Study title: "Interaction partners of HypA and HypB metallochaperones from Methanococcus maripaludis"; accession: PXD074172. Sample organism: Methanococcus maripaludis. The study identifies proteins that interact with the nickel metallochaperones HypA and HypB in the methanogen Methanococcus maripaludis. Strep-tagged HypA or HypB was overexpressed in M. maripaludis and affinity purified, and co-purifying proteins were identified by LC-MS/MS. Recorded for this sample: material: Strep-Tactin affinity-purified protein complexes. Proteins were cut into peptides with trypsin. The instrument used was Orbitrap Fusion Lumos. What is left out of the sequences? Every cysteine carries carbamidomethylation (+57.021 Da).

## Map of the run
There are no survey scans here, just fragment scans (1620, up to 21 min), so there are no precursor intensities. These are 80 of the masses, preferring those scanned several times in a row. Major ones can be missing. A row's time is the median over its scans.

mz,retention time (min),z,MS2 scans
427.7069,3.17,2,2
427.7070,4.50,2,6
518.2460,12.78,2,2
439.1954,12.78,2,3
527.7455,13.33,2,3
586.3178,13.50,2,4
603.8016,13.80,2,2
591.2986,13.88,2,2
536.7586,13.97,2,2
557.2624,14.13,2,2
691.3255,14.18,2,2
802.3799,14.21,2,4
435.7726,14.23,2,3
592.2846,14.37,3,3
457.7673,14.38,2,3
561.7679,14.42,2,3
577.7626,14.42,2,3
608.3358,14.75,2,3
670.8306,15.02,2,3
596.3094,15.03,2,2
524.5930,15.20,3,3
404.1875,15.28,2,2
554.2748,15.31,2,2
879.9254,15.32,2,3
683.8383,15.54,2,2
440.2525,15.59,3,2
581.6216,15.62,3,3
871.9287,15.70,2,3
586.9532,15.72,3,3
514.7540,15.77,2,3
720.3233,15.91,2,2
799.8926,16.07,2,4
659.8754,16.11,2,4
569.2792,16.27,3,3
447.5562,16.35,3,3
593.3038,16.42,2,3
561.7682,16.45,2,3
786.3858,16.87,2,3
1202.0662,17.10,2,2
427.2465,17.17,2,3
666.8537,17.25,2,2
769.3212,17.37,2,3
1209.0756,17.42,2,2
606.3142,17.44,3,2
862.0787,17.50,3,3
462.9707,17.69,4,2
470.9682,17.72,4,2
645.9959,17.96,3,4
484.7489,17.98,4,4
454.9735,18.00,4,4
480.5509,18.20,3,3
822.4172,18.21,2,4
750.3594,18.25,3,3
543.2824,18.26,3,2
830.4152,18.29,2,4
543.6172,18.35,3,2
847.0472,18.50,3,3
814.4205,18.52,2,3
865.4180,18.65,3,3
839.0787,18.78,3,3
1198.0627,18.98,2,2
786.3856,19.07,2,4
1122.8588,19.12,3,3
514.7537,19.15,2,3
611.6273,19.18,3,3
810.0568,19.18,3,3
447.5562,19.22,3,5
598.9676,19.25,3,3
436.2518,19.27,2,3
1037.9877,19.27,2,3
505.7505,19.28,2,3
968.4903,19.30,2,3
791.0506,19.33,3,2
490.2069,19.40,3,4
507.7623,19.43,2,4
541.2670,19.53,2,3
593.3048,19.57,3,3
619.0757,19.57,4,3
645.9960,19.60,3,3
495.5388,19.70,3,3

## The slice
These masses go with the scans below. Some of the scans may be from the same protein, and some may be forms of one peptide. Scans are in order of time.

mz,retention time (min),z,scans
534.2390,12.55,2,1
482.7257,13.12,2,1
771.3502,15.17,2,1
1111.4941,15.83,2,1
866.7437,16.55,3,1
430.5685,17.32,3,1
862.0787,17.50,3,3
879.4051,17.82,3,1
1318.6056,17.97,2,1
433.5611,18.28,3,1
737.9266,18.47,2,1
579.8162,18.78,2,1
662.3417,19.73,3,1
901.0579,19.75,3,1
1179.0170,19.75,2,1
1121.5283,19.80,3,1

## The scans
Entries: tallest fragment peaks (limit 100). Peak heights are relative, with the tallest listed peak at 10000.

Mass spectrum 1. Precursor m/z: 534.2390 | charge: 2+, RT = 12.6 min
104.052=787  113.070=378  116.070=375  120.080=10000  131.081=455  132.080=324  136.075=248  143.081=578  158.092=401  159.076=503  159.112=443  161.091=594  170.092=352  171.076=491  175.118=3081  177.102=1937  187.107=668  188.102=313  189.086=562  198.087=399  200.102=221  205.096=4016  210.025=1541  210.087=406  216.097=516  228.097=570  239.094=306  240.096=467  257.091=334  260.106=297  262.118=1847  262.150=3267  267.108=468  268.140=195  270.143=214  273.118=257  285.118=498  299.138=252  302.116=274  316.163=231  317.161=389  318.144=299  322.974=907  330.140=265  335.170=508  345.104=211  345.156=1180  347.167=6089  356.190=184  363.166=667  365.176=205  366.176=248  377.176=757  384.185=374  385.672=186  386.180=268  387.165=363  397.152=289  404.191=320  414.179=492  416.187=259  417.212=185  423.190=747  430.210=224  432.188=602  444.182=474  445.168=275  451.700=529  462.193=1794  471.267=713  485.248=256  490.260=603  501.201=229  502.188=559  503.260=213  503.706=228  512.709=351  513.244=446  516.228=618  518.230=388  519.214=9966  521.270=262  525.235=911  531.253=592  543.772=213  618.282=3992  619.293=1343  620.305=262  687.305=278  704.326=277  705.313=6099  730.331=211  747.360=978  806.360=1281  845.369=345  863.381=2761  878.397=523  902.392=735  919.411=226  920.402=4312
Likeliest peptide: FGGTSVGN[Deamidated]GDR, probability 99%
Source protein: Aspartokinase (H0S71_01715, A0A7J9NP46)
Interpreted peaks: imm F = 120.080, int(GT-CO) = 131.081, y1-NH3 = 158.092, int(GT) = 159.076, int(SV-CO) = 159.112, int(TS-CO) = 161.091, int(TS-H2O) = 171.076, y1 = 175.118, a2 = 177.102, int(SV) = 187.107, int(TS) = 189.086, int(GGT-H2O) = 198.087, b2 = 205.096, int(GGT) = 216.097, b3 = 262.118, y2-NH3 = 273.118, y3-NH3 = 330.140, a4 = 335.170, int(GN[Deamidated]GD) = 345.104, b4-H2O = 345.156, y3 = 347.167, b4 = 363.166, y9-H2O++ = 423.190, y4-H2O = 444.182, y4-NH3 = 445.168, y10-H2O++ = 451.700, y4 = 462.193, y5-H2O = 501.201, y5-NH3 = 502.188, y5 = 519.214, prec-H2O++ = 525.235, b6-H2O = 531.253, y6 = 618.282, y7-H2O = 687.305, y7 = 705.313, y8 = 806.360, y9-H2O = 845.369, y9 = 863.381, y10-H2O = 902.392, y10 = 920.402

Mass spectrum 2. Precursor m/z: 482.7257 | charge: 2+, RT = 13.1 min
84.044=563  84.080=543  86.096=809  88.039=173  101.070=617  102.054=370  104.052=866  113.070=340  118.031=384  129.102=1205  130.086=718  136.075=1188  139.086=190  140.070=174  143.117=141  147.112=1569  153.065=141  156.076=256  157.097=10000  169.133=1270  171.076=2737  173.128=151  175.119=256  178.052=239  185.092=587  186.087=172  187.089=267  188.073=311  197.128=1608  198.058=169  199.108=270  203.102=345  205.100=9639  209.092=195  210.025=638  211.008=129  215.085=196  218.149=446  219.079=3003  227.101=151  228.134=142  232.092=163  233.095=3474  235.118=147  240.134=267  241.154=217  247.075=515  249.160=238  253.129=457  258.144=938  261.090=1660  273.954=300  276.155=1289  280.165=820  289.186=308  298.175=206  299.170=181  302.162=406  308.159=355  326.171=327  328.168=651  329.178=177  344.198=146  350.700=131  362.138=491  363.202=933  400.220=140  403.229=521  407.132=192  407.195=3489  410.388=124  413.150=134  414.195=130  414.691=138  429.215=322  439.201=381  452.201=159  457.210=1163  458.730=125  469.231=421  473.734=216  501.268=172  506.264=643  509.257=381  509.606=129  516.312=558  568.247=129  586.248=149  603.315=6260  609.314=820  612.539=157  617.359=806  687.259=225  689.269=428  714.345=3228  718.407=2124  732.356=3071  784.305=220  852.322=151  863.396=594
Likeliest peptide: TMEPVMEK, probability 99%
Source protein: Aspartokinase (H0S71_01715, A0A7J9NP46)
Interpreted peaks: imm E-H2O = 84.044, imm K-NH3 = 84.080, imm E = 102.054, imm M = 104.052, y1-H2O = 129.102, y1-NH3 = 130.086, y1 = 147.112, int(PV-CO) = 169.133, int(PV) = 197.128, int(EP-CO) = 199.108, a2 = 205.100, int(EP-H2O) = 209.092, b2-H2O = 215.085, int(EP) = 227.101, b2 = 233.095, y2-H2O = 258.144, int(ME) = 261.090, y2 = 276.155, y5++ = 302.162, int(EPV-H2O) = 308.159, int(EPV) = 326.171, int(PVM) = 328.168, b3 = 362.138, y3 = 407.195, int(MEPV) = 457.210, y4 = 506.264, y5 = 603.315, y6-H2O = 714.345, y6 = 732.356, y7 = 863.396

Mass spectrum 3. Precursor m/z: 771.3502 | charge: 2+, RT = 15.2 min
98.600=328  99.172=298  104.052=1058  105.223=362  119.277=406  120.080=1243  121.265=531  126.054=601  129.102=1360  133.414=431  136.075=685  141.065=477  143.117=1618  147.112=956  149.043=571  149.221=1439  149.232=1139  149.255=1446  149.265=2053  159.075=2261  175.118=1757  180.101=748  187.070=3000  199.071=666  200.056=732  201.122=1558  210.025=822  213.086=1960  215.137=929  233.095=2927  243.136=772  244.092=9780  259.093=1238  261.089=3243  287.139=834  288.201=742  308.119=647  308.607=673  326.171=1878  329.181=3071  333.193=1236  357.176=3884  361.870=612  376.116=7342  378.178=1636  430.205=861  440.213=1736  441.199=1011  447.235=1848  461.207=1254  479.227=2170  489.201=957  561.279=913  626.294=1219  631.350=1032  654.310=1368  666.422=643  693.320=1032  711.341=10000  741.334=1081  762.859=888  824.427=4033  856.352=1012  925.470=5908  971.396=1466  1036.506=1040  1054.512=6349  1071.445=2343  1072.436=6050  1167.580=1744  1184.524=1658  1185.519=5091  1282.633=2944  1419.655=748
Likeliest peptide: DAGIITDDNFTCAK with an M+1 precursor, probability 98%
Source protein: Aspartokinase (H0S71_01715, A0A7J9NP46)
Interpreted peaks: imm F = 120.080, y1-H2O = 129.102, y1 = 147.112, a2 = 159.075, b2 = 187.070, y2-NH3 = 201.122, b3 = 244.092, a4 = 329.181, b4 = 357.176, y3 = 378.178, y4 = 479.227, y5 = 626.294, y9 = 1071.445, y10 = 1184.524, y10 iso1 = 1185.519

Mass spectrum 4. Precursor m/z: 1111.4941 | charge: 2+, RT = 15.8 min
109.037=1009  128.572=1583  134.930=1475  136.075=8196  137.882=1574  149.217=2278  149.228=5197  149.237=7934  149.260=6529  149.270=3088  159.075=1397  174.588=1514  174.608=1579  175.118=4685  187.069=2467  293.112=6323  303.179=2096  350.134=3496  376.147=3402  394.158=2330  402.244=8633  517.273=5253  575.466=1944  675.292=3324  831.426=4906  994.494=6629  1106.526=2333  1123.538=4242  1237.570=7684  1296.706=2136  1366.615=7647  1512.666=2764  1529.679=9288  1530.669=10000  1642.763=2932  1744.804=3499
Likeliest peptide: GEYETLYENEYTNVDVQR, probability 99%
Source protein: Uncharacterized solute-binding protein MMP1652 (MMP1652, P61618)
Interpreted peaks: imm Y = 136.075, a2 = 159.075, y1 = 175.118, b2 = 187.069, int(EY) = 293.112, y2 = 303.179, b3 = 350.134, int(YET-H2O) = 376.147, int(YET) = 394.158, y3 = 402.244, y4 = 517.273, b6-H2O = 675.292, y7 = 831.426, y8 = 994.494, y9-NH3 = 1106.526, y9 = 1123.538, y10 = 1237.570, y11 = 1366.615, y12-NH3 = 1512.666, y12 = 1529.679, y12 iso1 = 1530.669, y13 = 1642.763

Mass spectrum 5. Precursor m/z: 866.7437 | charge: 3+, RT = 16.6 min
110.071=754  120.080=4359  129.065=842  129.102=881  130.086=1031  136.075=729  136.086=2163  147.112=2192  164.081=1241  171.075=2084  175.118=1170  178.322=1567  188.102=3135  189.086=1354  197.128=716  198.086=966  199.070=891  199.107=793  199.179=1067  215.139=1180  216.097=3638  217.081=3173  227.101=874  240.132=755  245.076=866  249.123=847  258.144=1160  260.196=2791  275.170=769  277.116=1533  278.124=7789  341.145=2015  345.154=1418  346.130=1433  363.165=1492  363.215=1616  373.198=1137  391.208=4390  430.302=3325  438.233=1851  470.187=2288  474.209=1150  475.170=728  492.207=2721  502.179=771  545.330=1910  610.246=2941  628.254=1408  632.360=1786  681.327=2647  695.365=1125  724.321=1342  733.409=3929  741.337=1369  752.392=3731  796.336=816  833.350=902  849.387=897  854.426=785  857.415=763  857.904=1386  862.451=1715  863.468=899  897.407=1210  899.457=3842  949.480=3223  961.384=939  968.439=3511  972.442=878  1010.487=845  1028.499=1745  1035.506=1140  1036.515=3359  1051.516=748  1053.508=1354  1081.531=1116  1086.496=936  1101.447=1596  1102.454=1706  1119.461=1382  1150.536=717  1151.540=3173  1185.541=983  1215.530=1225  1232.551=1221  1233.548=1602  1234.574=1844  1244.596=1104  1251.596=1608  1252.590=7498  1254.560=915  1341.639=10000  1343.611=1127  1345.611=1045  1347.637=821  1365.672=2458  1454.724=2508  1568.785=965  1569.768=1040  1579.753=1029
Likeliest peptide: NTFEPENEGTLITDSSETSN[Deamidated]GIIK with an M+1 precursor, probability 90%
Source protein: Aspartokinase (H0S71_01715, A0A7J9NP46)
Interpreted peaks: imm F = 120.080, y1-H2O = 129.102, y1-NH3 = 130.086, y1 = 147.112, a2 = 188.102, b2-H2O = 198.086, b2-NH3 = 199.070, b2 = 216.097, y2 = 260.196, int(PEN) = 341.145, b3-H2O = 345.154, b3 = 363.165, y4 = 430.302, int(EPEN) = 470.187, b4 = 492.207, y5 = 545.330, int(PENEGT) = 628.254, y6 = 632.360, y7 = 733.409, y8 = 862.451, y9 = 949.480, b8 = 961.384, y10 = 1036.515, y20++ = 1053.508, b10-H2O = 1101.447, b10-H2O iso1 = 1102.454, b10 = 1119.461, y11 = 1151.540, b11-NH3 = 1215.530, b11 = 1232.551, b11 iso1 = 1233.548, y12-H2O = 1234.574, y12 = 1252.590, b12 = 1345.611, y13 = 1365.672

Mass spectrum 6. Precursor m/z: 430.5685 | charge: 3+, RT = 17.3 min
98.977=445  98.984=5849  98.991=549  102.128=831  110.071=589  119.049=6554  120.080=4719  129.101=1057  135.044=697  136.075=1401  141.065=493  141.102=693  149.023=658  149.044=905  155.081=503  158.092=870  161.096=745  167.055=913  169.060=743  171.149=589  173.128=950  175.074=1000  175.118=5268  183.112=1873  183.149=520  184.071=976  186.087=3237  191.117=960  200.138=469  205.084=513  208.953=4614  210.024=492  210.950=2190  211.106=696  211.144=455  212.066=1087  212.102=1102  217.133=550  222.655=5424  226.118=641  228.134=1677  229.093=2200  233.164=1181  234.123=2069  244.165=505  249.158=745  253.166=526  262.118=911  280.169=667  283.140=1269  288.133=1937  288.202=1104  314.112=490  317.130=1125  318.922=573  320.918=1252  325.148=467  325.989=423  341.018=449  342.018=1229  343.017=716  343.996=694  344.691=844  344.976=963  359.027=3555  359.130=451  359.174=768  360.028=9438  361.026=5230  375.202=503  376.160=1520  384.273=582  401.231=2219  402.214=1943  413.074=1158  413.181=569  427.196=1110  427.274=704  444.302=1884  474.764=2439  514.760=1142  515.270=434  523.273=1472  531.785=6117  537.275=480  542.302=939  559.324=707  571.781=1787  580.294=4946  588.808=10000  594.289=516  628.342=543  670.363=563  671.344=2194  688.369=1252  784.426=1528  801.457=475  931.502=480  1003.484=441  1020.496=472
Likeliest peptide: INNFIEDLRR, probability 99%
Source protein: Aspartokinase (H0S71_01715, A0A7J9NP46)
Interpreted peaks: imm F = 120.080, y1-NH3 = 158.092, y1 = 175.118, a2 = 200.138, b2-NH3 = 211.106, y3++ = 222.655, b2 = 228.134, y4++ = 280.169, b3-NH3 = 325.148, y5++ = 344.691, int(NFI) = 375.202, int(NNF) = 376.160, y6++ = 401.231, y3-NH3 = 427.274, y3 = 444.302, y7++ = 474.764, y8-NH3++ = 523.273, y8++ = 531.785, y4-NH3 = 542.302, y4 = 559.324, y9-NH3++ = 580.294, y9++ = 588.808, y5-H2O = 670.363, y5-NH3 = 671.344, y5 = 688.369, y6-NH3 = 784.426, y6 = 801.457, y7-NH3 = 931.502

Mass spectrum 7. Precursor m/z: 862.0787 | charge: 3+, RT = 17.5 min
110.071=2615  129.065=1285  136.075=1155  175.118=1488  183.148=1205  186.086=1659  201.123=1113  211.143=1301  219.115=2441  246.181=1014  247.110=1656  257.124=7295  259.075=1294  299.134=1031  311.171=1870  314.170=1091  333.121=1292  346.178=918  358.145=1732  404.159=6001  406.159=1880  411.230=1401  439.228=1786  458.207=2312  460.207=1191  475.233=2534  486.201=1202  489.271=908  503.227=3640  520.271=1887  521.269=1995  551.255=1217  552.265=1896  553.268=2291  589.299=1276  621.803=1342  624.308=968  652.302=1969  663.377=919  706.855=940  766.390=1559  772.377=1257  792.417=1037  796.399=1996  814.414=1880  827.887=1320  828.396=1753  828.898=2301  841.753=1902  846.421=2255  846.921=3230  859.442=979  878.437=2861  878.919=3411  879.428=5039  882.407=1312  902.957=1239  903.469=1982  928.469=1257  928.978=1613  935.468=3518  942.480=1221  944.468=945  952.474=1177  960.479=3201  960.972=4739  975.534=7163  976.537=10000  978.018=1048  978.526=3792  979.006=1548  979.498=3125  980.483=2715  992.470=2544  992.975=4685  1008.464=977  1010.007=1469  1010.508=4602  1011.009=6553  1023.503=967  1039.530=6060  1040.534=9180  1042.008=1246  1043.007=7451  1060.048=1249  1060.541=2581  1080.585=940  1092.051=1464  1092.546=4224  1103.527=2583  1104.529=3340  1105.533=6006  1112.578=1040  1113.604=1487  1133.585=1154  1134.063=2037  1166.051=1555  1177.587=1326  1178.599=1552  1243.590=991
Likeliest peptide: no confident match

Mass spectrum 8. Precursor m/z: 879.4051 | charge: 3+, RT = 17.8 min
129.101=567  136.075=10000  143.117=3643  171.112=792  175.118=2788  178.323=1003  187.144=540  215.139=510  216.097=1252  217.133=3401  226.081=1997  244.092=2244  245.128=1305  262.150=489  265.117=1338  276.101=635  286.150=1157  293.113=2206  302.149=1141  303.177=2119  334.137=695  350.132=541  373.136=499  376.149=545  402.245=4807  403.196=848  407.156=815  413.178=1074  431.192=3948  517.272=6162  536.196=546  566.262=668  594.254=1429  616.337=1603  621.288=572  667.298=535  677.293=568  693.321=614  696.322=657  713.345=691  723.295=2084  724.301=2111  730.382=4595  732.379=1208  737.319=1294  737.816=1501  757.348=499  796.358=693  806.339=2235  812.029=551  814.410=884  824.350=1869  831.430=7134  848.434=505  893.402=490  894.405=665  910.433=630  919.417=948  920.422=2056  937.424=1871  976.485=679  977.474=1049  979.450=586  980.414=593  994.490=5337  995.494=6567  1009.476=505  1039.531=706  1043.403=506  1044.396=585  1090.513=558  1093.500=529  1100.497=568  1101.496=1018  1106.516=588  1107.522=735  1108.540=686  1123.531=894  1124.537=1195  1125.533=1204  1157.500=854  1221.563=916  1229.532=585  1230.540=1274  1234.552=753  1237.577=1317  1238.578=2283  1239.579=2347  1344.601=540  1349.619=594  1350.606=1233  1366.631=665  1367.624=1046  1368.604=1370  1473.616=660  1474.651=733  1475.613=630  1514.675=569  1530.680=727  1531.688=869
Compared with scan 4, the neutral mass is about 414.22 Da heavier. The peaks in common include that scan's y2, y3, y4, y7, y8, y9, y10 and y11.
Likeliest peptide: AVPFGEYETLYENEYTNVDVQR, probability 99%
Source protein: Uncharacterized solute-binding protein MMP1652 (MMP1652, P61618)
Interpreted peaks: imm Y = 136.075, a2 = 143.117, b2 = 171.112, y1 = 175.118, int(TL-CO) = 187.144, int(TL) = 215.139, int(TN) = 216.097, int(PF-CO) = 217.133, int(EN-H2O) = 226.081, int(EN) = 244.092, int(PF) = 245.128, int(YT) = 265.117, y2-NH3 = 286.150, int(EY) = 293.113, int(PFG) = 302.149, y2 = 303.177, int(FGE) = 334.137, int(GEY) = 350.132, int(ENE) = 373.136, y3 = 402.245, int(YEN) = 407.156, int(PFGE) = 431.192, y4 = 517.272, int(YENE) = 536.196, int(PFGEY) = 594.254, y5 = 616.337, int(PFGEYE) = 723.295, y6 = 730.382, y7-NH3 = 814.410, y7 = 831.430, b8 = 893.402, y8-H2O = 976.485, y8-NH3 = 977.474, y8 = 994.490, y8 iso1 = 995.494, y9-NH3 = 1106.516, b10 = 1107.522, y9 = 1123.531, y9 iso1 = 1124.537, y9 iso2 = 1125.533, y10 = 1237.577, y11 = 1366.631, y11 iso1 = 1367.624

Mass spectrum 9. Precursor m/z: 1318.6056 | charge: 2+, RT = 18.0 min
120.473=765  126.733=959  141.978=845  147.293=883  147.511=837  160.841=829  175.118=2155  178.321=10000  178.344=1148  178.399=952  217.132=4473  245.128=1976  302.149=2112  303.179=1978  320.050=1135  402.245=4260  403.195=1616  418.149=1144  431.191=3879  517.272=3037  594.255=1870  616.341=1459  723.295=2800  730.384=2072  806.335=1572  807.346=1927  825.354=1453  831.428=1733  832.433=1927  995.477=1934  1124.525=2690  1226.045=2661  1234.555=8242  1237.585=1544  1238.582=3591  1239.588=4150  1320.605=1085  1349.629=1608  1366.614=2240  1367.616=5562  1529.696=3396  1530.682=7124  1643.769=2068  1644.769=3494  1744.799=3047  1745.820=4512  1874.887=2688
Same neutral mass as scan 8, in a different charge state and at about the same time. Shared peaks include that scan's y2, y3, y4, y5, y6, y7, y10 and y11.
Likeliest peptide: AVPFGEYETLYENEYTNVDVQR, probability 90%
Source protein: Uncharacterized solute-binding protein MMP1652 (MMP1652, P61618)
Interpreted peaks: y1 = 175.118, y2 = 303.179, y3 = 402.245, y4 = 517.272, y5 = 616.341, y6 = 730.384, y7 = 831.428, y10 = 1237.585, y11 = 1366.614, y12 = 1529.696

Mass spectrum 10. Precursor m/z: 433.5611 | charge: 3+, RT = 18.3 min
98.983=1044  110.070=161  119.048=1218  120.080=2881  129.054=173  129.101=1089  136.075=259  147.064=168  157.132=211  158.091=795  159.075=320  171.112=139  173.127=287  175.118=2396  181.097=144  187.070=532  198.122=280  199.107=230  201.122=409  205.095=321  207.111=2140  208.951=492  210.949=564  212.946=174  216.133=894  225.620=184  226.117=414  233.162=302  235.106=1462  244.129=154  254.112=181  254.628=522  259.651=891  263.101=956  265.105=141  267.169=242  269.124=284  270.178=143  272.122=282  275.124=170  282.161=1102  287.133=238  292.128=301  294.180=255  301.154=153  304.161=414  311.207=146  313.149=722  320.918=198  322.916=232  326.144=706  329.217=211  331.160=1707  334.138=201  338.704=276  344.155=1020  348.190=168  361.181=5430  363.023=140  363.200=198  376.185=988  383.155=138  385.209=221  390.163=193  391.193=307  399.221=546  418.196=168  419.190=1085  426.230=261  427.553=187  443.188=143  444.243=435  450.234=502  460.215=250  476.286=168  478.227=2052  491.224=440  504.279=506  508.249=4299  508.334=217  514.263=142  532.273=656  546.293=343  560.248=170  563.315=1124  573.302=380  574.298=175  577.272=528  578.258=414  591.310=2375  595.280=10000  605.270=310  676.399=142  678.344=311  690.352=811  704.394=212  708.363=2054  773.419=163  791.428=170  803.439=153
Likeliest peptide: SKDFILSFGER, probability 99%
Source protein: Aspartokinase (H0S71_01715, A0A7J9NP46)
Interpreted peaks: imm F = 120.080, y1-NH3 = 158.091, int(GE-CO) = 159.075, int(LS-CO) = 173.127, y1 = 175.118, y3++ = 181.097, int(GE) = 187.070, b2-H2O = 198.122, b2-NH3 = 199.107, int(LS) = 201.122, int(FG) = 205.095, int(SF-CO) = 207.111, b2 = 216.133, int(SF) = 235.106, int(KD) = 244.129, y4++ = 254.628, int(DF) = 263.101, y2-NH3 = 287.133, int(SFG) = 292.128, y2 = 304.161, b3-H2O = 313.149, b3 = 331.160, int(FGE) = 334.138, y3-NH3 = 344.155, int(LSF) = 348.190, y3 = 361.181, int(DFI) = 376.185, int(KDF) = 391.193, prec-H2O+++ = 427.553, a4 = 450.234, b4-H2O = 460.215, b4 = 478.227, y4-NH3 = 491.224, int(KDFI) = 504.279, y4 = 508.249, a5 = 563.315, b5-H2O = 573.302, y5-H2O = 577.272, y5-NH3 = 578.258, b5 = 591.310, y5 = 595.280, a6 = 676.399, y6-H2O = 690.352, b6 = 704.394, y6 = 708.363, b7-H2O = 773.419, b7 = 791.428, y7-H2O = 803.439

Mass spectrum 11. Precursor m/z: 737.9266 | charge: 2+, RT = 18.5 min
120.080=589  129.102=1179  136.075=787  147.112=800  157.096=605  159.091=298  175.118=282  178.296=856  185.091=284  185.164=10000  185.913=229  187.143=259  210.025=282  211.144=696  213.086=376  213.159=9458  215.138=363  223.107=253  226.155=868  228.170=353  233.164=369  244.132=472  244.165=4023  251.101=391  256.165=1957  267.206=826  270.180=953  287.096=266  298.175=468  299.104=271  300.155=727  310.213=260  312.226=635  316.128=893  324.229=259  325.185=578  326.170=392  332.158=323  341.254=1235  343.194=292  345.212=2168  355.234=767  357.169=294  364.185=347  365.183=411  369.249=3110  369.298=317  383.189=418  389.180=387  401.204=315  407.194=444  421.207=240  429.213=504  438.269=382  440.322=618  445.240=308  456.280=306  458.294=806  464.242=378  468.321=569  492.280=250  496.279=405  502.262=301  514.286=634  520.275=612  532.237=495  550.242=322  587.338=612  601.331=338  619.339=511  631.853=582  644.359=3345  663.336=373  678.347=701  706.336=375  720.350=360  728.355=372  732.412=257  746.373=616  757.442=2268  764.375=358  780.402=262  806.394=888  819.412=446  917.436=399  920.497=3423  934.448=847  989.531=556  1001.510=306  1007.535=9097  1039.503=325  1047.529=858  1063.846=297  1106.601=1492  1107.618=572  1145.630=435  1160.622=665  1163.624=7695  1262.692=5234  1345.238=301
Likeliest peptide: VLVGVSYLGELTPK, probability 99%
Source protein: Aspartokinase (H0S71_01715, A0A7J9NP46)
Interpreted peaks: y1-H2O = 129.102, imm Y = 136.075, y1 = 147.112, int(VG) = 157.096, a2 = 185.164, int(LT-CO) = 187.143, b2 = 213.159, int(LT) = 215.138, int(SY-CO) = 223.107, y2-H2O = 226.155, y2 = 244.165, int(SY) = 251.101, int(VGV) = 256.165, int(LVG) = 270.180, int(LGE) = 300.155, b3 = 312.226, a4 = 341.254, int(VGVS) = 343.194, y3 = 345.212, int(SYL) = 364.185, b4 = 369.249, int(GELT) = 401.204, int(GVSY) = 407.194, int(SYLG) = 421.207, a5 = 440.322, y4 = 458.294, b5 = 468.321, y5 = 587.338, y12++ = 631.853, y6 = 644.359, y7 = 757.442, y8 = 920.497, y9-H2O = 989.531, y9 = 1007.535, y10 = 1106.601, y11 = 1163.624, y12 = 1262.692

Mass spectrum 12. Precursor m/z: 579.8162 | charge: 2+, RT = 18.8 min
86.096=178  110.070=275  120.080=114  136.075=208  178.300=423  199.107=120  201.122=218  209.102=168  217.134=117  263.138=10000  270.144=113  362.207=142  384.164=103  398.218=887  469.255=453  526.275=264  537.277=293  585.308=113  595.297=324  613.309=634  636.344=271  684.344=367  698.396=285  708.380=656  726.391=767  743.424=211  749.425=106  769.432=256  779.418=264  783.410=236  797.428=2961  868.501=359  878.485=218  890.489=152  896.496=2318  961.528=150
Likeliest peptide: IFHAGSLAVPF, probability 99%
Source protein: Uncharacterized solute-binding protein MMP1652 (MMP1652, P61618) (or a close relative)
Interpreted peaks: imm L/I = 86.096, imm H = 110.070, imm F = 120.080, int(SL) = 201.122, int(HA) = 209.102, y2 = 263.138, y3 = 362.207, b3 = 398.218, b4 = 469.255, b5 = 526.275, a6 = 585.308, b6-H2O = 595.297, b6 = 613.309, a7 = 698.396, b7-H2O = 708.380, b7 = 726.391, a8 = 769.432, b8-H2O = 779.418, b8 = 797.428, a9 = 868.501, b9-H2O = 878.485, b9 = 896.496

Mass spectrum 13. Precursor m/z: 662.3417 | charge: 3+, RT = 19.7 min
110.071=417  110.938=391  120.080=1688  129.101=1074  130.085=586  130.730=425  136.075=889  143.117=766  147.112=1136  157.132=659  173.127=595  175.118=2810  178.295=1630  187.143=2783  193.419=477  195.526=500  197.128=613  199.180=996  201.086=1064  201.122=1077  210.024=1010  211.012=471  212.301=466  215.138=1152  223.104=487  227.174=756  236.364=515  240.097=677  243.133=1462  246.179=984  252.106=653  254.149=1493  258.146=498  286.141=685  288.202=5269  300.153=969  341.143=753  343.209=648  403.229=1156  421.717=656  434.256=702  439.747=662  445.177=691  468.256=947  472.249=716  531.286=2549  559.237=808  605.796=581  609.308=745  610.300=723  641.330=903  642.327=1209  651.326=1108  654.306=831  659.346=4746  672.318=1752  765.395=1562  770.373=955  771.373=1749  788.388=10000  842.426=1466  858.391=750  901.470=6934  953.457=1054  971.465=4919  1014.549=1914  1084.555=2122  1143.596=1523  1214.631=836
Likeliest peptide: IGDSVAEVAEILEQQDIR, probability 99%
Source protein: Arabinose 5-phosphate isomerase KdsD (kdsD, A0A2L1CCV9)
Interpreted peaks: a2 = 143.117, y1 = 175.118, int(IL-CO) = 199.180, int(AE) = 201.086, int(EI-CO) = 215.138, int(IL) = 227.174, int(EI) = 243.133, a3 = 258.146, b3 = 286.141, y2 = 288.202, int(VAE) = 300.153, y3 = 403.229, y4 = 531.286, y5-H2O = 641.330, b7-H2O = 654.306, y5 = 659.346, b7 = 672.318, y6-H2O = 770.373, y6 = 788.388, b9 = 842.426, y7 = 901.470, b10-H2O = 953.457, b10 = 971.465, y8 = 1014.549, b11 = 1084.555, y9 = 1143.596, y10 = 1214.631

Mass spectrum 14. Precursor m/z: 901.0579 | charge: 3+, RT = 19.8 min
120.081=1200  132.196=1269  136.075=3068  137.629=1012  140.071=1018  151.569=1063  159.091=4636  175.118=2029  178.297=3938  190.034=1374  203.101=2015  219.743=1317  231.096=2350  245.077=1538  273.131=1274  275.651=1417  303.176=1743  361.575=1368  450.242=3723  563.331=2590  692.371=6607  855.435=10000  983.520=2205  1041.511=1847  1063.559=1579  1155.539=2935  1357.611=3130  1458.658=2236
Likeliest peptide: TENSQYYDEITSDNWYEIFQR, probability 99%
Source protein: Uncharacterized solute-binding protein MMP1652 (MMP1652, P61618) (or a close relative)
Interpreted peaks: imm F = 120.081, imm Y = 136.075, imm W = 159.091, y1 = 175.118, a2 = 203.101, b2 = 231.096, int(DE) = 245.077, y2 = 303.176, y3 = 450.242, y4 = 563.331, y5 = 692.371, y6 = 855.435, y7 = 1041.511, y8 = 1155.539, y10 = 1357.611, y11 = 1458.658

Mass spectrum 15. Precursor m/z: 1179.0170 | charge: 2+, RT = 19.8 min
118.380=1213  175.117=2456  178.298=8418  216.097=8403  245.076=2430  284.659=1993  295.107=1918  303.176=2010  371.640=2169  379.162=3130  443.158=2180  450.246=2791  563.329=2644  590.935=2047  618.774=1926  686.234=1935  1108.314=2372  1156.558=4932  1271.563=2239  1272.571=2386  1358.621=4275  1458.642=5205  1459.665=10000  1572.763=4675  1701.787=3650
Relative to scan 14, the neutral mass is about 344.13 Da lighter. Shared peaks include scan 14's y1, y2, y3, y4 and y11.
Likeliest peptide: SQYYDEITSDNWYEIFQR, probability 90%
Source protein: Uncharacterized solute-binding protein MMP1652 (MMP1652, P61618) (or a close relative)
Interpreted peaks: y1 = 175.117, b2 = 216.097, y2 = 303.176, b3 = 379.162, y3 = 450.246, y4 = 563.329, y11 = 1458.642

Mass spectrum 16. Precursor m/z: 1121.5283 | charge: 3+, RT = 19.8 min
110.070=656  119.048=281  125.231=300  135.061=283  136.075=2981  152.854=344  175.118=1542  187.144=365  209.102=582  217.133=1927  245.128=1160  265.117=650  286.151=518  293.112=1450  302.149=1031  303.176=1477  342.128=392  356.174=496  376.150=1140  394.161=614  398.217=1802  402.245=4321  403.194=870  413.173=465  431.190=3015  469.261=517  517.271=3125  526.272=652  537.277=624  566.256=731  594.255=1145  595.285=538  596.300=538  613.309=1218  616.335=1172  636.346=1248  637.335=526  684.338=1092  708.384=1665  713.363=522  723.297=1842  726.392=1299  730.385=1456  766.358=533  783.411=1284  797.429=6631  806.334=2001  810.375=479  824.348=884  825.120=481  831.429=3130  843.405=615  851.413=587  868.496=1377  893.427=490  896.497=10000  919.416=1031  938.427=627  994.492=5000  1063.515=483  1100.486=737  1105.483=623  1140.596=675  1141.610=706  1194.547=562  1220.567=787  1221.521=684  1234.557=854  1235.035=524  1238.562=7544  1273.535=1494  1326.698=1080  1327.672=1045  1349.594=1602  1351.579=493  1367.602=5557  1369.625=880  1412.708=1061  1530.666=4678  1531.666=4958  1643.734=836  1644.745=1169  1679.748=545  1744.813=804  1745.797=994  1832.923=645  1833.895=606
Against scan 9, the neutral mass is about 726.37 Da heavier. Recurring here: that scan's y1, y2, y3, y4, y5, y6 and y7.
Likeliest peptide: IFHAGSLAVPFGEYETLYEN[Deamidated]EYTNVDVQR, probability 95%
Source protein: Uncharacterized solute-binding protein MMP1652 (MMP1652, P61618)
Interpreted peaks: imm H = 110.070, imm Y = 136.075, y1 = 175.118, int(HA) = 209.102, int(PF-CO) = 217.133, int(PF) = 245.128, int(YT) = 265.117, y2-NH3 = 286.151, int(EY) = 293.112, int(PFG) = 302.149, y2 = 303.176, int(YET-H2O) = 376.150, int(YET) = 394.161, b3 = 398.217, y3 = 402.245, int(PFGE) = 431.190, y4 = 517.271, b5 = 526.272, int(PFGEY) = 594.255, b6 = 613.309, y5 = 616.335, b7-H2O = 708.384, y6-NH3 = 713.363, int(PFGEYE) = 723.297, b7 = 726.392, y6 = 730.385, b8 = 797.429, y7 = 831.429, b16-H2O++ = 851.413, a9 = 868.496, b9 = 896.497, y8 = 994.492, y10 = 1238.562, y11-H2O = 1349.594, y11 = 1367.602, y12 = 1530.666, y12 iso1 = 1531.666, y13 = 1643.734, y13 iso1 = 1644.745, y14 = 1744.813, b17 = 1832.923

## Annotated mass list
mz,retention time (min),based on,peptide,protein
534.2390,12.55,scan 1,FGGTSVGN[Deamidated]GDR,Aspartokinase (A0A7J9NP46)
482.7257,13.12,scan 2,TMEPVMEK,Aspartokinase (A0A7J9NP46)
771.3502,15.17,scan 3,DAGIITDDNFTCAK with an M+1 precursor,Aspartokinase (A0A7J9NP46)
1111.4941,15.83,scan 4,GEYETLYENEYTNVDVQR,MMP1652
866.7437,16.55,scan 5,NTFEPENEGTLITDSSETSN[Deamidated]GIIK with an M+1 precursor,Aspartokinase (A0A7J9NP46)
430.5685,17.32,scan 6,INNFIEDLRR,Aspartokinase (A0A7J9NP46)
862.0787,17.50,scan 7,unknown,-
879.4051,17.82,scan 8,AVPFGEYETLYENEYTNVDVQR,MMP1652
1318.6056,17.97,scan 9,AVPFGEYETLYENEYTNVDVQR,MMP1652
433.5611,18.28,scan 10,SKDFILSFGER,Aspartokinase (A0A7J9NP46)
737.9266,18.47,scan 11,VLVGVSYLGELTPK,Aspartokinase (A0A7J9NP46)
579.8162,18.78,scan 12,IFHAGSLAVPF,MMP1652 (or a close relative)
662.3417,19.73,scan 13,IGDSVAEVAEILEQQDIR,kdsD
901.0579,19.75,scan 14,TENSQYYDEITSDNWYEIFQR,MMP1652 (or a close relative)
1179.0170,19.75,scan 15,SQYYDEITSDNWYEIFQR,MMP1652 (or a close relative)
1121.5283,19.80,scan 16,IFHAGSLAVPFGEYETLYEN[Deamidated]EYTNVDVQR,MMP1652

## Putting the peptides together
- Scans 1, 2, 3, 5, 6, 10 and 11: 7 peptides of Aspartokinase (H0S71_01715, A0A7J9NP46). These scans cover residues 7-17, 65-74, 107-131, 155-168, 272-279 and 287-310 of its 468 residues.
- Scans 4, 8, 9, 12, 14, 15 and 16: 6 peptides of Uncharacterized solute-binding protein MMP1652 (MMP1652, P61618). These scans cover residues 28-56 and 111-131 of its 332 residues. 3 of the peptides could also come from a close relative.